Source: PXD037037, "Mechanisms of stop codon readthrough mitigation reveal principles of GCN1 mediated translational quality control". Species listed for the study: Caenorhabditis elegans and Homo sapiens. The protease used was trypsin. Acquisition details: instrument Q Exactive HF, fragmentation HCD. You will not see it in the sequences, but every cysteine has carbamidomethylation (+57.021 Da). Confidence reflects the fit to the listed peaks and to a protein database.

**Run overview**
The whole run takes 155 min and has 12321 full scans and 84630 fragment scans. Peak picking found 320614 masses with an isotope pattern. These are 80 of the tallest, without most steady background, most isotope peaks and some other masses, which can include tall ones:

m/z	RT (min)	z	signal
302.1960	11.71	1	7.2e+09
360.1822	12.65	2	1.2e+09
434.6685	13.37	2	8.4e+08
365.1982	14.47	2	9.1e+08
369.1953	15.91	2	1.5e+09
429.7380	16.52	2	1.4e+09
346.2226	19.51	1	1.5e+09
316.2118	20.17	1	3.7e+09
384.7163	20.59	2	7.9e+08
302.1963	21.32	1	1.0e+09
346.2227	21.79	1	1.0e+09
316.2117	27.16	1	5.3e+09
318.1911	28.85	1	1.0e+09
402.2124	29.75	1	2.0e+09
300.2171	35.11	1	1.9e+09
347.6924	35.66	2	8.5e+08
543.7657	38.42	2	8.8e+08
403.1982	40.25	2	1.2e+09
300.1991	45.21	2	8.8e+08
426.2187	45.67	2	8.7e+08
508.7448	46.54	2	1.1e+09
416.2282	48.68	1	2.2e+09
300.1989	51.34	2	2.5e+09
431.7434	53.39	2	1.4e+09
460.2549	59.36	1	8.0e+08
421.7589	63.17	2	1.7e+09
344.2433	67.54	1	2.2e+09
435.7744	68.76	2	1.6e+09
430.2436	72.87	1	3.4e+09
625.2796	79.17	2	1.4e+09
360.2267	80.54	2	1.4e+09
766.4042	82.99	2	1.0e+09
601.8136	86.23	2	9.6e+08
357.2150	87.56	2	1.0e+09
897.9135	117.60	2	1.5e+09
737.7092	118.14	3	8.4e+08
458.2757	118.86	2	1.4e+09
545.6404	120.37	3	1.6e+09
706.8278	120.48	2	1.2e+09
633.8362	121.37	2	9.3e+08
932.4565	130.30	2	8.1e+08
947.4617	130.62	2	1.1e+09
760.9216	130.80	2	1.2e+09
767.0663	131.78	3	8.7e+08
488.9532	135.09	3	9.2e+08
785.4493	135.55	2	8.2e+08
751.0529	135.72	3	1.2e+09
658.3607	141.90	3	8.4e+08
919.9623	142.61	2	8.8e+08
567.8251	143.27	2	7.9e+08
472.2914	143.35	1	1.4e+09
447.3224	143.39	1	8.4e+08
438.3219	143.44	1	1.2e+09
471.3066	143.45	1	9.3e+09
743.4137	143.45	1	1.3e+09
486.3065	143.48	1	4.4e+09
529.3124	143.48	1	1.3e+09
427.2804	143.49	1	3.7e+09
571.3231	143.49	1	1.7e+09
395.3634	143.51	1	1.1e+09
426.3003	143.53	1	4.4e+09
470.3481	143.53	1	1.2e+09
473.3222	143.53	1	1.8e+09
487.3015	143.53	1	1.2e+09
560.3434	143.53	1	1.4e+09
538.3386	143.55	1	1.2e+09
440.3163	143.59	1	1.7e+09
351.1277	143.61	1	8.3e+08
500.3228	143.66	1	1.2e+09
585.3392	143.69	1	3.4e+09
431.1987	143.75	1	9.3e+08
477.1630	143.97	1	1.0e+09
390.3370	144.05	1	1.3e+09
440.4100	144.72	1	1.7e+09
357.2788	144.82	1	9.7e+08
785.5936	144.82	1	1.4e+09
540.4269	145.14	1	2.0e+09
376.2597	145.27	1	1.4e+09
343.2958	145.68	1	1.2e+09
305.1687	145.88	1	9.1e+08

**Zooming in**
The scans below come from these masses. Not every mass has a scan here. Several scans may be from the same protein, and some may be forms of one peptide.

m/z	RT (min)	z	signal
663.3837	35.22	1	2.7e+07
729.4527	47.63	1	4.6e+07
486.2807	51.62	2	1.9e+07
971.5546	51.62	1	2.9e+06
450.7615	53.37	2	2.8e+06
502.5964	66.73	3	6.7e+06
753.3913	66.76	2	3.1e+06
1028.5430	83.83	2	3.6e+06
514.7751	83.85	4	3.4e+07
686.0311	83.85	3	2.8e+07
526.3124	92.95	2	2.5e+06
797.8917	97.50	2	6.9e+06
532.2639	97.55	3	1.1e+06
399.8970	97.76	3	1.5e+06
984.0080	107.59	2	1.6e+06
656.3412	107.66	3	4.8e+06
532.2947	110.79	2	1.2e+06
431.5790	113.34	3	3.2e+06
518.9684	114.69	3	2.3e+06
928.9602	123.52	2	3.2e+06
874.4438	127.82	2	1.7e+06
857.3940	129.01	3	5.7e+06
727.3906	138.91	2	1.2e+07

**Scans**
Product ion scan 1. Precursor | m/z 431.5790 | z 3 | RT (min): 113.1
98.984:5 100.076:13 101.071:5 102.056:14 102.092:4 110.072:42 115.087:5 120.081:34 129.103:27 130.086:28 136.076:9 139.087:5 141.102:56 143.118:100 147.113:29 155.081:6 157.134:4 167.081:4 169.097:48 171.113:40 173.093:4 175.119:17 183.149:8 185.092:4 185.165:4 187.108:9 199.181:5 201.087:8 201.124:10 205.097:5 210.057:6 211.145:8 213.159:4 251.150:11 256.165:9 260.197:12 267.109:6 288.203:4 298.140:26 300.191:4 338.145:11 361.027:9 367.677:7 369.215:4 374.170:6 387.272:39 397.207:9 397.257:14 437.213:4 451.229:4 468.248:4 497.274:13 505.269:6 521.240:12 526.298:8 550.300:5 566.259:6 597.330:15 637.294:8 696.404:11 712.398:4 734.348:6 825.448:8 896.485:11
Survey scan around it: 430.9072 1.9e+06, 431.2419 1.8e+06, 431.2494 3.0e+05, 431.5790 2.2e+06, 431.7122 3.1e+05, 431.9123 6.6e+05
Peak identities: immonium E (102.06) | immonium H (110.07) | y1-H2O (129.10) | y1-NH3 (130.09) | a2 (143.12) | y1 (147.11) | b2 (171.11) | y2 (260.20) | internal-AEH (338.15) | y3 (397.26) | internal-VAEH (437.21) | internal-AEHL (451.23) | y9^2+ (505.27) | y4 (526.30) | b6 (597.33) | b7 (696.40) | y7 (825.45) | b9 (896.49)
Match: GLIP(ox)AEVAEHLK (0.50) or something unlisted (0.50)
Protein: Fatty-acid and retinol-binding protein 2 (far-2, P34383), if the peptide is right

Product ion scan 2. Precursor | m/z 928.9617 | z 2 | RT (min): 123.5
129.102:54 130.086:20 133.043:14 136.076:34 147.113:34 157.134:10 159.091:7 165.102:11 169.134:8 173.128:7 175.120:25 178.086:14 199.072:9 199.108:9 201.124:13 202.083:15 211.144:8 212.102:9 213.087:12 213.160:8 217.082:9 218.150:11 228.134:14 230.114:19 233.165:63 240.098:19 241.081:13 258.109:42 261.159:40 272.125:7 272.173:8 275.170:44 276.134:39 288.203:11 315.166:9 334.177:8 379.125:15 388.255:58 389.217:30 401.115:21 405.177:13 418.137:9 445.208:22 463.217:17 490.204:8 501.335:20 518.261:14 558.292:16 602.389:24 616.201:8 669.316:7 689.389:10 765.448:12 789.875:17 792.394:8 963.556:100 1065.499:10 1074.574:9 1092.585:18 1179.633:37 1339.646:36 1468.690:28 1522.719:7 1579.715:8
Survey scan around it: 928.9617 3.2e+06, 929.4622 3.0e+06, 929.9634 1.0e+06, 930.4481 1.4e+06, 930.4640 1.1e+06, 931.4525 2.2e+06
Peak identities: none made
Match: no reliable match

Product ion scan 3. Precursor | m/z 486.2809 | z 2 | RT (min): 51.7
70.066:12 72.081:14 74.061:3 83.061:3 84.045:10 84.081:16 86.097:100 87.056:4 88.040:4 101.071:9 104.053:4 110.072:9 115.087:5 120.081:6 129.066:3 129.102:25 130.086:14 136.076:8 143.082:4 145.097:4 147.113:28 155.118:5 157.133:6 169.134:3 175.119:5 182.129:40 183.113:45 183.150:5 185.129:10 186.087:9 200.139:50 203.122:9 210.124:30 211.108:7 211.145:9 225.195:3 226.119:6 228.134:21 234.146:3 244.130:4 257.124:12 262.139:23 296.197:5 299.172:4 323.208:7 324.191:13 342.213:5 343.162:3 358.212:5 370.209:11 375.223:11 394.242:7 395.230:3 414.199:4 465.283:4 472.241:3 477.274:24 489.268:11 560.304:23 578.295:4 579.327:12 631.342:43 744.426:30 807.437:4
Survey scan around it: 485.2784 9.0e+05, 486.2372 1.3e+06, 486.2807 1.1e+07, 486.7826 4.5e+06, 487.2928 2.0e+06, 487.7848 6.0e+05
Peak identities: immonium V (72.08) | immonium Q-NH3 (84.05) | immonium K-NH3 (84.08) | immonium L/I (86.10) | immonium N (87.06) | immonium D (88.04) | a1 (101.07) | internal-AA-CO (115.09) | y1-H2O (129.10) | y1-NH3 (130.09) | internal-AA (143.08) | y1 (147.11) | internal-IA-CO (157.13) | internal-IA (185.13) | internal-AN (186.09) | a2 (200.14) | b2-H2O (210.12) | b2-NH3 (211.11) | b2 (228.13) | y2-H2O (244.13) | internal-AAN (257.12) | y2 (262.14) | internal-ANL (299.17) | b3-H2O (323.21) | b3-NH3 (324.19) | internal-NLD (343.16) | internal-IAAN (370.21) | y3 (375.22) | b4-H2O (394.24) | b4-NH3 (395.23) | internal-ANLD (414.20) | b5-H2O (465.28) | y4-NH3 (472.24) | parent-H2O^2+ (477.27) | y4 (489.27) | y5 (560.30) | b6-H2O (579.33) | y6 (631.34) | y7 (744.43) | b8-H2O (807.44)
Match: QVIAANLDK (0.99)
Protein: Aspartate aminotransferase (got-2.2, Q17994)

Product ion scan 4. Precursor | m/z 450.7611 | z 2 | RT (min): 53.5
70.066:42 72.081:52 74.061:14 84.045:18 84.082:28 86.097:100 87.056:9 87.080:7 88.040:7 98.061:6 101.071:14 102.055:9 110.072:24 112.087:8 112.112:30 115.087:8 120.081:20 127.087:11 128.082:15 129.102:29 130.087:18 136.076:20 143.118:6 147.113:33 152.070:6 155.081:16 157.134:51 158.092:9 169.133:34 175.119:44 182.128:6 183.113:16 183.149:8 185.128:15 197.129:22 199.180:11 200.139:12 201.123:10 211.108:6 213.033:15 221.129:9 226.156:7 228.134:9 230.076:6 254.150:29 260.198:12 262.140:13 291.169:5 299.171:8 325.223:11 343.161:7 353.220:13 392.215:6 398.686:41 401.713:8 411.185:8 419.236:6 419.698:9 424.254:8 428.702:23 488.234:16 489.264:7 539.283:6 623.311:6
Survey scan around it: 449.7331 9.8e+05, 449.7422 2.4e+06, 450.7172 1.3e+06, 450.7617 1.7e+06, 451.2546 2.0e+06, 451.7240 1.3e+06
Peak identities: immonium V (72.08) | immonium Q-NH3 (84.05) | immonium K-NH3 (84.08) | immonium L/I (86.10) | immonium N (87.06) | immonium D (88.04) | a1 (101.07) | y1-H2O (129.10) | y1-NH3 (130.09) | y1 (147.11) | a2 (200.14) | b2-NH3 (211.11) | b2 (228.13) | y2 (260.20) | b3 (299.17) | internal-IND (343.16) | y4 (489.26) | b6-H2O (623.31)
Match: QVAINDLK (0.98)
Protein: Serrate RNA effector molecule homolog (srrt-1, Q966L5)

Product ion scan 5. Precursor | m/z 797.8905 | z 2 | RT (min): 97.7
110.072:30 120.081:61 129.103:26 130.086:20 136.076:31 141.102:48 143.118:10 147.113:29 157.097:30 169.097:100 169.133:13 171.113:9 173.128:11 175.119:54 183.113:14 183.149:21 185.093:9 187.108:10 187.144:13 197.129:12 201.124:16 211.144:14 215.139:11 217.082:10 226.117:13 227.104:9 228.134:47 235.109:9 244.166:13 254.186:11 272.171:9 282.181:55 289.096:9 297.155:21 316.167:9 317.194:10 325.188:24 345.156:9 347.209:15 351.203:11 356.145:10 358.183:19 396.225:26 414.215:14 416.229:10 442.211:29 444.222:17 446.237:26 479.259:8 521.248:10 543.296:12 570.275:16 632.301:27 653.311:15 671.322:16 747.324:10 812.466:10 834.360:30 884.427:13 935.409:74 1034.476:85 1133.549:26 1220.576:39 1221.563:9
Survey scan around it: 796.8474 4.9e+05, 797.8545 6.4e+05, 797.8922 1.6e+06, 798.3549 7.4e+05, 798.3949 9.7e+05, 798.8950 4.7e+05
Peak identities: immonium F (120.08) | a2 (129.10) | b2 (157.10) | internal-SV-H2O (169.10) | internal-VT-CO (173.13) | y1 (175.12) | internal-VT-H2O (183.11) | internal-SV (187.11) | internal-VT (201.12) | b3 (228.13) | internal-FS (235.11) | y3 (317.19) | b5-H2O (444.22) | y4 (446.24) | b6-H2O (543.30) | y6 (632.30) | y7 (747.32) | y8 (834.36) | y9 (935.41) | y10 (1034.48) | y11 (1133.55) | y12 (1220.58)
Match: VGAFSVVTSDADEAAR (0.99)
Protein: Aspartate aminotransferase (got-2.2, Q17994)

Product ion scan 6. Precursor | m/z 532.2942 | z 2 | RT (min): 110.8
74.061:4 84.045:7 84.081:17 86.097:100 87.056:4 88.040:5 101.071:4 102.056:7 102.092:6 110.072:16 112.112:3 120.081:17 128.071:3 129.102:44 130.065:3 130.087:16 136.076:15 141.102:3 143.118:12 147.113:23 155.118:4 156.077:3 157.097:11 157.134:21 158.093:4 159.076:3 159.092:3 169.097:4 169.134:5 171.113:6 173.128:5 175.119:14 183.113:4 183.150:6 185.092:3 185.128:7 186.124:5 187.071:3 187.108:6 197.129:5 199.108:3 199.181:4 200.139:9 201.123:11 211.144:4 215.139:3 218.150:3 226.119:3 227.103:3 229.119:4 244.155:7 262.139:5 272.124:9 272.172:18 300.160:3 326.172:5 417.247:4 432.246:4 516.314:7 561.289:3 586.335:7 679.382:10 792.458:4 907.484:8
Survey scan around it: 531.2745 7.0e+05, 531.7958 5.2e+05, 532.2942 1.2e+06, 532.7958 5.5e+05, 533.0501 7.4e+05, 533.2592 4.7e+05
Peak identities: immonium E-H2O (84.05) | immonium L/I (86.10) | immonium D (88.04) | immonium E (102.06) | a2 (129.10) | immonium Y (136.08) | b2 (157.10) | y1-NH3 (158.09) | y1 (175.12) | internal-DL-CO (201.12) | internal-DL (229.12) | b3 (272.12) | y3 (417.25) | y4 (516.31) | y5 (679.38) | y6 (792.46) | y7 (907.48)
Match: GVDLYVLER (0.99)
Protein: non-specific serine/threonine protein kinase (CELE_F52C12.6, B5WWL2)

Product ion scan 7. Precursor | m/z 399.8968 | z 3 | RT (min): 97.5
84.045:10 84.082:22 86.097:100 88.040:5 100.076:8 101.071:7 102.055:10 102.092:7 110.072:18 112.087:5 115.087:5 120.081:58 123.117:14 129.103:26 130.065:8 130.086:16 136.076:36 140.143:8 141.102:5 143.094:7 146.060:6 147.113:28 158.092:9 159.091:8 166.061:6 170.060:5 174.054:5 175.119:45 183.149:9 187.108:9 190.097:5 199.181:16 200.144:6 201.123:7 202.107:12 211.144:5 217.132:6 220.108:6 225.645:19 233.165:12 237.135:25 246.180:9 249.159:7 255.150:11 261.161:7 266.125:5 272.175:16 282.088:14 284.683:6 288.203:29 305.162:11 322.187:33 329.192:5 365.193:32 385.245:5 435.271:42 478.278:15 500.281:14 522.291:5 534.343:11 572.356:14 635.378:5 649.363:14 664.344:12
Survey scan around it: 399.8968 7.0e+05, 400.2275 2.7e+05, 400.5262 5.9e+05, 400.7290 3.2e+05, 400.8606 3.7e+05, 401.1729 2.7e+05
Peak identities: immonium Q-NH3 (84.05) | immonium L/I (86.10) | immonium D (88.04) | immonium Q (101.07) | immonium H (110.07) | immonium R-NH3 (112.09) | immonium F (120.08) | y1-NH3 (158.09) | y1 (175.12) | internal-LF-CO (233.17) | b2 (237.14) | internal-LF (261.16) | internal-HQ (266.13) | y2-NH3 (305.16) | y2 (322.19) | b3 (365.19) | y3 (435.27) | b4 (478.28) | y4 (534.34) | y5 (649.36) | b6 (664.34)
Match: VHQIADVLFR (0.99)
Protein: Cationic amino acid transporter C-terminal domain-containing protein (CELE_F23F1.6, O17069)

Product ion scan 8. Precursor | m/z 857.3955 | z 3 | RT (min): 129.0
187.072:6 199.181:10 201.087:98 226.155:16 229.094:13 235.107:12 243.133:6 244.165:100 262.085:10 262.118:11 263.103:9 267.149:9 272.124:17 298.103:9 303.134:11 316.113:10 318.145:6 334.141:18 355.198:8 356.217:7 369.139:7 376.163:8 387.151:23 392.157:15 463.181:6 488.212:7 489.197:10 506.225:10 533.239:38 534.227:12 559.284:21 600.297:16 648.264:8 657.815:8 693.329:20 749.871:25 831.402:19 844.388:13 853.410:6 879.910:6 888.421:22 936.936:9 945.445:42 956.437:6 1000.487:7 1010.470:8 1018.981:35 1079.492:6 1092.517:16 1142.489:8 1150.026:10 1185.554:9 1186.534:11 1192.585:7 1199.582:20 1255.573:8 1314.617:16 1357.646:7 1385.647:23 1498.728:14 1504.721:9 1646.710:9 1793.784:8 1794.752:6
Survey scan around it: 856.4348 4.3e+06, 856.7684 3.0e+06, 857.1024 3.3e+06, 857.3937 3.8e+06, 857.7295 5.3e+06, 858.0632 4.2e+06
Peak identities: internal-AD (187.07) | b2 (201.09) | y2-H2O (226.16) | internal-NN (229.09) | internal-DF-CO (235.11) | y2 (244.17) | internal-FN (262.12) | internal-DF (263.10) | b3 (272.12) | internal-EAD-H2O (298.10) | internal-EAD (316.11) | internal-ADF (334.14) | y3-H2O (355.20) | b4-H2O (369.14) | internal-FNN (376.16) | b4 (387.15) | internal-NNY (392.16) | internal-EADF (463.18) | y4 (533.24) | y10^2+ (600.30) | y5 (648.26) | y11^2+ (657.82) | y12^2+ (693.33) | y13^2+ (749.87) | y14^2+ (831.40) | y7 (844.39) | y15-NH3^2+ (879.91) | y15^2+ (888.42) | y16-NH3^2+ (936.94) | y16^2+ (945.45) | y8 (1000.49) | b18-H2O^2+ (1010.47) | y17^2+ (1018.98) | y18^2+ (1092.52) | y19^2+ (1150.03) | y20^2+ (1185.55) | y10 (1199.58) | y11 (1314.62) | y12 (1385.65) | y13 (1498.73)
Match: AEADFFNNYLADAQRPVDCEPK (0.99)
Protein: Serrate RNA effector molecule homolog (srrt-1, Q966L5)

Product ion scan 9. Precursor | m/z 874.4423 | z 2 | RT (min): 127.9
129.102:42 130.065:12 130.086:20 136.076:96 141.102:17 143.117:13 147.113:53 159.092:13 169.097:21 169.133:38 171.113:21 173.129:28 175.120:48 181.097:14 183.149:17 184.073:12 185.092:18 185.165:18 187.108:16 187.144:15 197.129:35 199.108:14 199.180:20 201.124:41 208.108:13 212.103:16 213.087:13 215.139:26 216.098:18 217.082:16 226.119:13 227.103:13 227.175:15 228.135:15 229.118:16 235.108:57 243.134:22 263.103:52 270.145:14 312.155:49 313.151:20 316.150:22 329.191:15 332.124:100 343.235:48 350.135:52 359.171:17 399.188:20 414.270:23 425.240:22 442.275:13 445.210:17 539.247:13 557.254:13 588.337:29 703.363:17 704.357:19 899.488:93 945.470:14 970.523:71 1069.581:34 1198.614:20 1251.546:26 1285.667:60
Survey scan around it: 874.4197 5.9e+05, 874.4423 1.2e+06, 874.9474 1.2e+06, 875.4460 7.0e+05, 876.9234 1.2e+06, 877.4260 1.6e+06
Peak identities: y1-H2O (129.10) | y1-NH3 (130.09) | internal-AP-CO (141.10) | internal-VA-CO (143.12) | y1 (147.11) | internal-AP (169.10) | internal-PV-CO (169.13) | internal-VA (171.11) | internal-SI-CO (173.13) | internal-PV (197.13) | internal-SI (201.12) | internal-SE (217.08) | internal-EV (229.12) | a2 (235.11) | b2 (263.10) | internal-PVD (312.16) | internal-SEV (316.15) | b3-H2O (332.12) | y3 (343.24) | b3 (350.14) | internal-PVDS (399.19) | y4 (414.27) | b4-H2O (445.21) | internal-PVDSSA (557.25) | y6 (588.34) | y7 (703.36) | y9 (899.49) | y10 (970.52) | y11 (1069.58) | y13 (1285.67)
Match: DFSISEVAPVDSSAPVK (0.99)
Protein: JNK-interacting protein (unc-16, P34609)

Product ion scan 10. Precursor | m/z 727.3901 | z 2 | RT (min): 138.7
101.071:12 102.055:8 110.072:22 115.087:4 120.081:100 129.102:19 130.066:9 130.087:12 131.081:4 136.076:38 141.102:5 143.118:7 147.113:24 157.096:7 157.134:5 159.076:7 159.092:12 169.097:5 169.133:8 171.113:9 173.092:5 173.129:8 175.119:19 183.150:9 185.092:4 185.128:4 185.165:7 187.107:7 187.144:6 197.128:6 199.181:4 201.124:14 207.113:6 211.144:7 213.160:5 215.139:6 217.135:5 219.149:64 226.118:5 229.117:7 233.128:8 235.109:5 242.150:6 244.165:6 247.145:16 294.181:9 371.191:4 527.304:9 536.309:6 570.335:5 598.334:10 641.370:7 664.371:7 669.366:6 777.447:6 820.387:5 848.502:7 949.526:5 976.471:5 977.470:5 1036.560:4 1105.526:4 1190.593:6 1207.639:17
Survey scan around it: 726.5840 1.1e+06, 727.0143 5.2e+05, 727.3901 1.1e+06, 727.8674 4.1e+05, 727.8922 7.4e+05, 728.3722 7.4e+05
Peak identities: immonium Q (101.07) | immonium E (102.06) | immonium F (120.08) | y1-H2O (129.10) | y1-NH3 (130.09) | y1 (147.11) | internal-VG (157.10) | internal-AI-CO (157.13) | internal-TA (173.09) | internal-AI (185.13) | a2 (219.15) | internal-IQ (242.15) | b2 (247.15) | y2 (294.18) | internal-IQE (371.19) | y4 (536.31) | y5 (664.37) | y6 (777.45) | y7 (848.50) | y8 (949.53) | y9 (1036.56) | y11-NH3 (1190.59) | y11 (1207.64)
Match: FVGNSTAIQELFK (0.99)
Protein: Tubulin beta-2 chain (tbb-2, P52275) (or a close relative)

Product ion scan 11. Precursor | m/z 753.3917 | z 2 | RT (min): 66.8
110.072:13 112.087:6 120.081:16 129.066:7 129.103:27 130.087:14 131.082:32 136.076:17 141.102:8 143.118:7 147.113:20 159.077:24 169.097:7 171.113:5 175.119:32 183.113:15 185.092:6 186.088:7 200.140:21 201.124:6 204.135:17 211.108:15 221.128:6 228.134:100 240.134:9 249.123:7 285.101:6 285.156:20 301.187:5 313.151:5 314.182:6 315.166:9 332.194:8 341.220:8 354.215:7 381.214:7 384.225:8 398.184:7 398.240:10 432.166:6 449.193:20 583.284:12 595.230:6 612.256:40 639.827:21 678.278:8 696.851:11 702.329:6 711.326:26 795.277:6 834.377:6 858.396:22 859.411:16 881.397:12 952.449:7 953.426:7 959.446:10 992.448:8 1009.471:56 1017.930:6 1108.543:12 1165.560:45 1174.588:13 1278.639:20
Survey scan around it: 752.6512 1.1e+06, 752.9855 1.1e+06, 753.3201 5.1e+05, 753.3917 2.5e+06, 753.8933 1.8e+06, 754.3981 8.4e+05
Peak identities: immonium R-NH3 (112.09) | internal-GA (129.07) | y1-H2O (129.10) | y1-NH3 (130.09) | immonium Y (136.08) | internal-LG-CO (143.12) | y1 (147.11) | internal-LG (171.11) | internal-QG (186.09) | a2 (200.14) | y2 (204.14) | b2-NH3 (211.11) | b2 (228.13) | internal-NLG (285.16) | y3-H2O (314.18) | y3-NH3 (315.17) | y3 (332.19) | b3 (341.22) | b4-NH3 (381.21) | internal-NLGV (384.23) | b4 (398.24) | y11^2+ (583.28) | y12^2+ (639.83) | y13^2+ (696.85) | y8 (952.45) | y9-NH3 (992.45) | y9 (1009.47) | y10 (1108.54) | y11 (1165.56) | b11 (1174.59) | y12 (1278.64)
Match: INLGVGAYRDDQGK (0.99)
Protein: Aspartate aminotransferase (got-2.2, Q17994)

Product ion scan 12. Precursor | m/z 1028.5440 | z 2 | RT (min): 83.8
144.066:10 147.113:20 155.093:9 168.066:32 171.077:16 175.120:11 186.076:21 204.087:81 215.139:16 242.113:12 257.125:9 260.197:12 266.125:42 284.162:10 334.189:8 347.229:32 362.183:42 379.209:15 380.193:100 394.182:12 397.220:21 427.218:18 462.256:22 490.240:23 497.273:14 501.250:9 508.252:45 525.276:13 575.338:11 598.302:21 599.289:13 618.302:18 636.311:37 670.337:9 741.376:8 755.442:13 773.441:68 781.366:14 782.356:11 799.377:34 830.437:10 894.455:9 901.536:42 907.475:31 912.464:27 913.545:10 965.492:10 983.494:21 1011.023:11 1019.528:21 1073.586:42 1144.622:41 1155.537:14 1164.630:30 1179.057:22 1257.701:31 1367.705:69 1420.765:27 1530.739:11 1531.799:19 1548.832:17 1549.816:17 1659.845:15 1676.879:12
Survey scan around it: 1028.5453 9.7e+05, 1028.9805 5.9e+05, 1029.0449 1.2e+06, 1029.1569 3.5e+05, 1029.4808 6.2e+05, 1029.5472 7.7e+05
Peak identities: y1 (147.11) | a2 (215.14) | internal-QQ (257.13) | y2 (260.20) | internal-HQ (266.13) | y3 (347.23) | b3-H2O (362.18) | internal-LHQ (379.21) | b3 (380.19) | internal-HQQ (394.18) | internal-PTLD (427.22) | y4 (462.26) | b4-H2O (490.24) | b4 (508.25) | y5 (575.34) | b5-H2O (618.30) | b5 (636.31) | b13^2+ (741.38) | y7 (773.44) | b6-H2O (781.37) | b6 (799.38) | y15-NH3^2+ (830.44) | b7-H2O (894.46) | y8 (901.54) | y16^2+ (907.48) | b7 (912.46) | b8-H2O (965.49) | b8 (983.49) | parent-H2O^2+ (1019.53) | y10 (1073.59) | y11 (1144.62) | b10 (1155.54) | y12 (1257.70) | y13 (1420.77) | y14-NH3 (1531.80) | y14 (1548.83) | y15-NH3 (1659.85) | y15 (1676.88)
Match: ELHQQYLAGDKPTLDSLK (0.99)
Protein: Fatty-acid and retinol-binding protein 2 (far-2, P34383)

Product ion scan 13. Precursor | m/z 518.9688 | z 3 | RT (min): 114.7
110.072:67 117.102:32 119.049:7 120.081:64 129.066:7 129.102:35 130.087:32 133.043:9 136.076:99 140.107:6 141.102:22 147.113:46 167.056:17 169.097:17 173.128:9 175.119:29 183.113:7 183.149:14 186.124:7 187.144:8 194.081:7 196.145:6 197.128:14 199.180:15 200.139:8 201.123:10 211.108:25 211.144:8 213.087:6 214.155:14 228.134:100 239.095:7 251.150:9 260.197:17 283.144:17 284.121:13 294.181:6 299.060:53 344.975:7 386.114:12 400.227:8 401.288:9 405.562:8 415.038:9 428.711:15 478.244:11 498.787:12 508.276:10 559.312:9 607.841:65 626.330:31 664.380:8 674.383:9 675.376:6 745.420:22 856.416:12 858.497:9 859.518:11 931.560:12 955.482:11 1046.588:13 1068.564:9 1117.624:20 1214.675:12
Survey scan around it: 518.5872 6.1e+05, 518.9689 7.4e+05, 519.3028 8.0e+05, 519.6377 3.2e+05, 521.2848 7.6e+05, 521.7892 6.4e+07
Peak identities: y1-H2O (129.10) | y1-NH3 (130.09) | y1 (147.11) | a2 (200.14) | b2-NH3 (211.11) | b2 (228.13) | y2 (260.20) | y11^3+ (405.56) | y10^2+ (559.31) | y11^2+ (607.84) | y12^2+ (664.38) | y8 (931.56) | y9 (1046.59) | y10 (1117.62) | y11 (1214.68)
Match: VQIPADSTLRDVLK (0.99)
Protein: Ubiquitin-related modifier 1 homolog (urm-1, B3CKG1)

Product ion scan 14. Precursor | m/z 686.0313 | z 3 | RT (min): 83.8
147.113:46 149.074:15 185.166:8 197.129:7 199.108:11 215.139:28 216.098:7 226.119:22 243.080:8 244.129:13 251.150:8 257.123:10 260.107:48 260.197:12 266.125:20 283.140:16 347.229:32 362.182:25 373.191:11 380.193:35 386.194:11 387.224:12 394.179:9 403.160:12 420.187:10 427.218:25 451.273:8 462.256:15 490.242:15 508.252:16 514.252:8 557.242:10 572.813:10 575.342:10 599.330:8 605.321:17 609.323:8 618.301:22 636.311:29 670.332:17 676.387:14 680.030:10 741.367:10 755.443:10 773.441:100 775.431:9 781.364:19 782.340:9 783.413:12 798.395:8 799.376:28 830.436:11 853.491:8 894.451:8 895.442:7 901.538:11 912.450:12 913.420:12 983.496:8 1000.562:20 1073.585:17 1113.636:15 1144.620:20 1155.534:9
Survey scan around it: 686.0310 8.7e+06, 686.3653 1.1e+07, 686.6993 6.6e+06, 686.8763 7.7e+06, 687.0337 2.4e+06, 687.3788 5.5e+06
The same neutral mass as scan 12, at another charge and at about the same time. Shared peaks include scan 12's y2, y3, y4, y5, y7, y8, y10 and y11.
Peak identities: y1 (147.11) | internal-PT (199.11) | a2 (215.14) | internal-DK (244.13) | internal-LH (251.15) | internal-QQ (257.12) | y2 (260.20) | internal-HQ (266.13) | y3 (347.23) | b3-H2O (362.18) | b3 (380.19) | y7^2+ (387.22) | internal-QQY (420.19) | internal-PTLD (427.22) | y8^2+ (451.27) | y4 (462.26) | b4-H2O (490.24) | b4 (508.25) | internal-PTLDS (514.25) | y11^2+ (572.81) | y5 (575.34) | y16^3+ (605.32) | b5-H2O (618.30) | b5 (636.31) | y6 (676.39) | parent-H2O^3+ (680.03) | b13^2+ (741.37) | y7 (773.44) | b6-H2O (781.36) | b6-NH3 (782.34) | b6 (799.38) | y15-NH3^2+ (830.44) | b7-H2O (894.45) | b7-NH3 (895.44) | y8 (901.54) | b7 (912.45) | b8 (983.50) | y10 (1073.59) | y11 (1144.62) | b10 (1155.53)
Match: ELHQQYLAGDKPTLDSLK (0.99)
Protein: Fatty-acid and retinol-binding protein 2 (far-2, P34383)

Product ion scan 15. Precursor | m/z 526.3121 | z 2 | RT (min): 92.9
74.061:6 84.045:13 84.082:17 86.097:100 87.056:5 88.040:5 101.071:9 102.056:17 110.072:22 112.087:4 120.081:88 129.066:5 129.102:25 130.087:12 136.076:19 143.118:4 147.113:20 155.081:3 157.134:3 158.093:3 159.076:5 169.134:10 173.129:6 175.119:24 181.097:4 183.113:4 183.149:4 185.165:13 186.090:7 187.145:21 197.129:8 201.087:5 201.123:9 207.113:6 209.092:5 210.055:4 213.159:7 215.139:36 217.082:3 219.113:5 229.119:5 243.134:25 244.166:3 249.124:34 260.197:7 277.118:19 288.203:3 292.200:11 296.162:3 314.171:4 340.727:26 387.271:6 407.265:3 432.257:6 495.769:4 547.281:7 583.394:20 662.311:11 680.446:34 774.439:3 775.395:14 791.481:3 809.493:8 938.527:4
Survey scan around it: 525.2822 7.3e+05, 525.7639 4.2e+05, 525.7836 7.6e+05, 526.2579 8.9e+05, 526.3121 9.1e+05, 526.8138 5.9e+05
Peak identities: immonium E-H2O (84.05) | immonium L/I (86.10) | immonium E (102.06) | immonium R-NH3 (112.09) | y1-NH3 (158.09) | y1 (175.12) | a2 (215.14) | b2 (243.13) | y5^2+ (292.20) | y6^2+ (340.73) | y3 (387.27) | internal-PPVL (407.27) | y5 (583.39) | y6 (680.45) | y7-H2O (791.48) | y7 (809.49) | y8 (938.53)
Match: LEEPPVLVR (0.99)
Protein: Polynucleotide 5'-hydroxyl-kinase nol-9 (nol-9, Q9U3B6)
Probable co-eluting peptide: FEIDDLSGR (2+, m/z 526.26): b2 (277.12) | y4 (432.26) | y5 (547.28) | y6 (662.31) | y7 (775.40)

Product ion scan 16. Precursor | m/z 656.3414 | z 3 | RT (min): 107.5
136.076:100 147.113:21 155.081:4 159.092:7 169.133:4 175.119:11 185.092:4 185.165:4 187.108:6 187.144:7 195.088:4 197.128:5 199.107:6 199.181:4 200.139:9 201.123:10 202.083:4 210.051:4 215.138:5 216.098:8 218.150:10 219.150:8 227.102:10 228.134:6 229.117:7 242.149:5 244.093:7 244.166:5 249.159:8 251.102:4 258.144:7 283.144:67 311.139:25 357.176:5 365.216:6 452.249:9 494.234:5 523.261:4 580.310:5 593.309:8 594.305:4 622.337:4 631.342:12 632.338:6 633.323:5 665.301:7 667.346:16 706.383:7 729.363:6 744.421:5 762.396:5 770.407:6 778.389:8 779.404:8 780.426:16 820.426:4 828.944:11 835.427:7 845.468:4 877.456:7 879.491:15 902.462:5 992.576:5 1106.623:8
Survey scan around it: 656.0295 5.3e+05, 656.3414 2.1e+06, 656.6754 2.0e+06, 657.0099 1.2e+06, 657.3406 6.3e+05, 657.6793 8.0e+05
Peak identities: immonium Y (136.08) | y1 (147.11) | internal-GH (195.09) | y2-H2O (200.14) | y2-NH3 (201.12) | internal-SQ (216.10) | y2 (218.15) | internal-NI (228.13) | internal-VE (229.12) | a2 (283.14) | b2 (311.14) | internal-VEQ (357.18) | y3 (365.22) | y4 (452.25) | y5 (580.31) | y11^2+ (622.34) | y6 (667.35) | y14-H2O^2+ (770.41) | y14^2+ (779.40) | y7 (780.43) | y15-NH3^2+ (820.43) | y15^2+ (828.94) | y8 (879.49) | y16^2+ (902.46) | y9 (992.58) | y10 (1106.62)
Match: YFVEQGHNIVLSQSFAK (0.99)
Protein: Aspartate aminotransferase (got-2.2, Q17994)

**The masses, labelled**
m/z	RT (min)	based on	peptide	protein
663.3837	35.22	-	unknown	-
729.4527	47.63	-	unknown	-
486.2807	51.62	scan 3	QVIAANLDK	got-2.2
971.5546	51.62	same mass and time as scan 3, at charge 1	QVIAANLDK	got-2.2
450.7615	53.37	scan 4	QVAINDLK	srrt-1
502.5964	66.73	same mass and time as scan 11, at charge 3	INLGVGAYRDDQGK	got-2.2
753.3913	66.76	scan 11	INLGVGAYRDDQGK	got-2.2
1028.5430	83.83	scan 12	ELHQQYLAGDKPTLDSLK	far-2
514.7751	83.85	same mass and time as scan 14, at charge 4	ELHQQYLAGDKPTLDSLK	far-2
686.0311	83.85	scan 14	ELHQQYLAGDKPTLDSLK	far-2
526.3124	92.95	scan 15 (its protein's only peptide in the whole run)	LEEPPVLVR	nol-9 (rests on one peptide)
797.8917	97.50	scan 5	VGAFSVVTSDADEAAR	got-2.2
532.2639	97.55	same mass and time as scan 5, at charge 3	VGAFSVVTSDADEAAR	got-2.2
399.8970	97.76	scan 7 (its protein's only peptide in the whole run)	VHQIADVLFR	Cationic amino acid transporter C-terminal domain-containing protein (O17069) (rests on one peptide)
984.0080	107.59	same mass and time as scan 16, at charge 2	YFVEQGHNIVLSQSFAK	got-2.2
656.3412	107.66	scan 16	YFVEQGHNIVLSQSFAK	got-2.2
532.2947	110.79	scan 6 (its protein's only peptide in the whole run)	GVDLYVLER	non-specific serine/threonine protein kinase (B5WWL2) (rests on one peptide)
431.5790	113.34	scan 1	GLIP(ox)AEVAEHLK (only a guess)	far-2, if the peptide is right
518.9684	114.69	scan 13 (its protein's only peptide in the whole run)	VQIPADSTLRDVLK	urm-1 (rests on one peptide)
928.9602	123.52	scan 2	unknown	-
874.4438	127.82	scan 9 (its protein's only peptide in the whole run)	DFSISEVAPVDSSAPVK	unc-16 (rests on one peptide)
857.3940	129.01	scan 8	AEADFFNNYLADAQRPVDCEPK	srrt-1
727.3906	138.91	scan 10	FVGNSTAIQELFK	tbb-2 (or a close relative)

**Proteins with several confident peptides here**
- Scans 3, 5, 11 and 16: 4 peptides of Aspartate aminotransferase (got-2.2, Q17994). These scans cover residues 45-58, 71-79, 247-263 and 272-287 of its 414 residues.
- Scans 4 and 8: 2 peptides of Serrate RNA effector molecule homolog (srrt-1, Q966L5). These scans cover residues 360-367 and 607-628 of its 712 residues.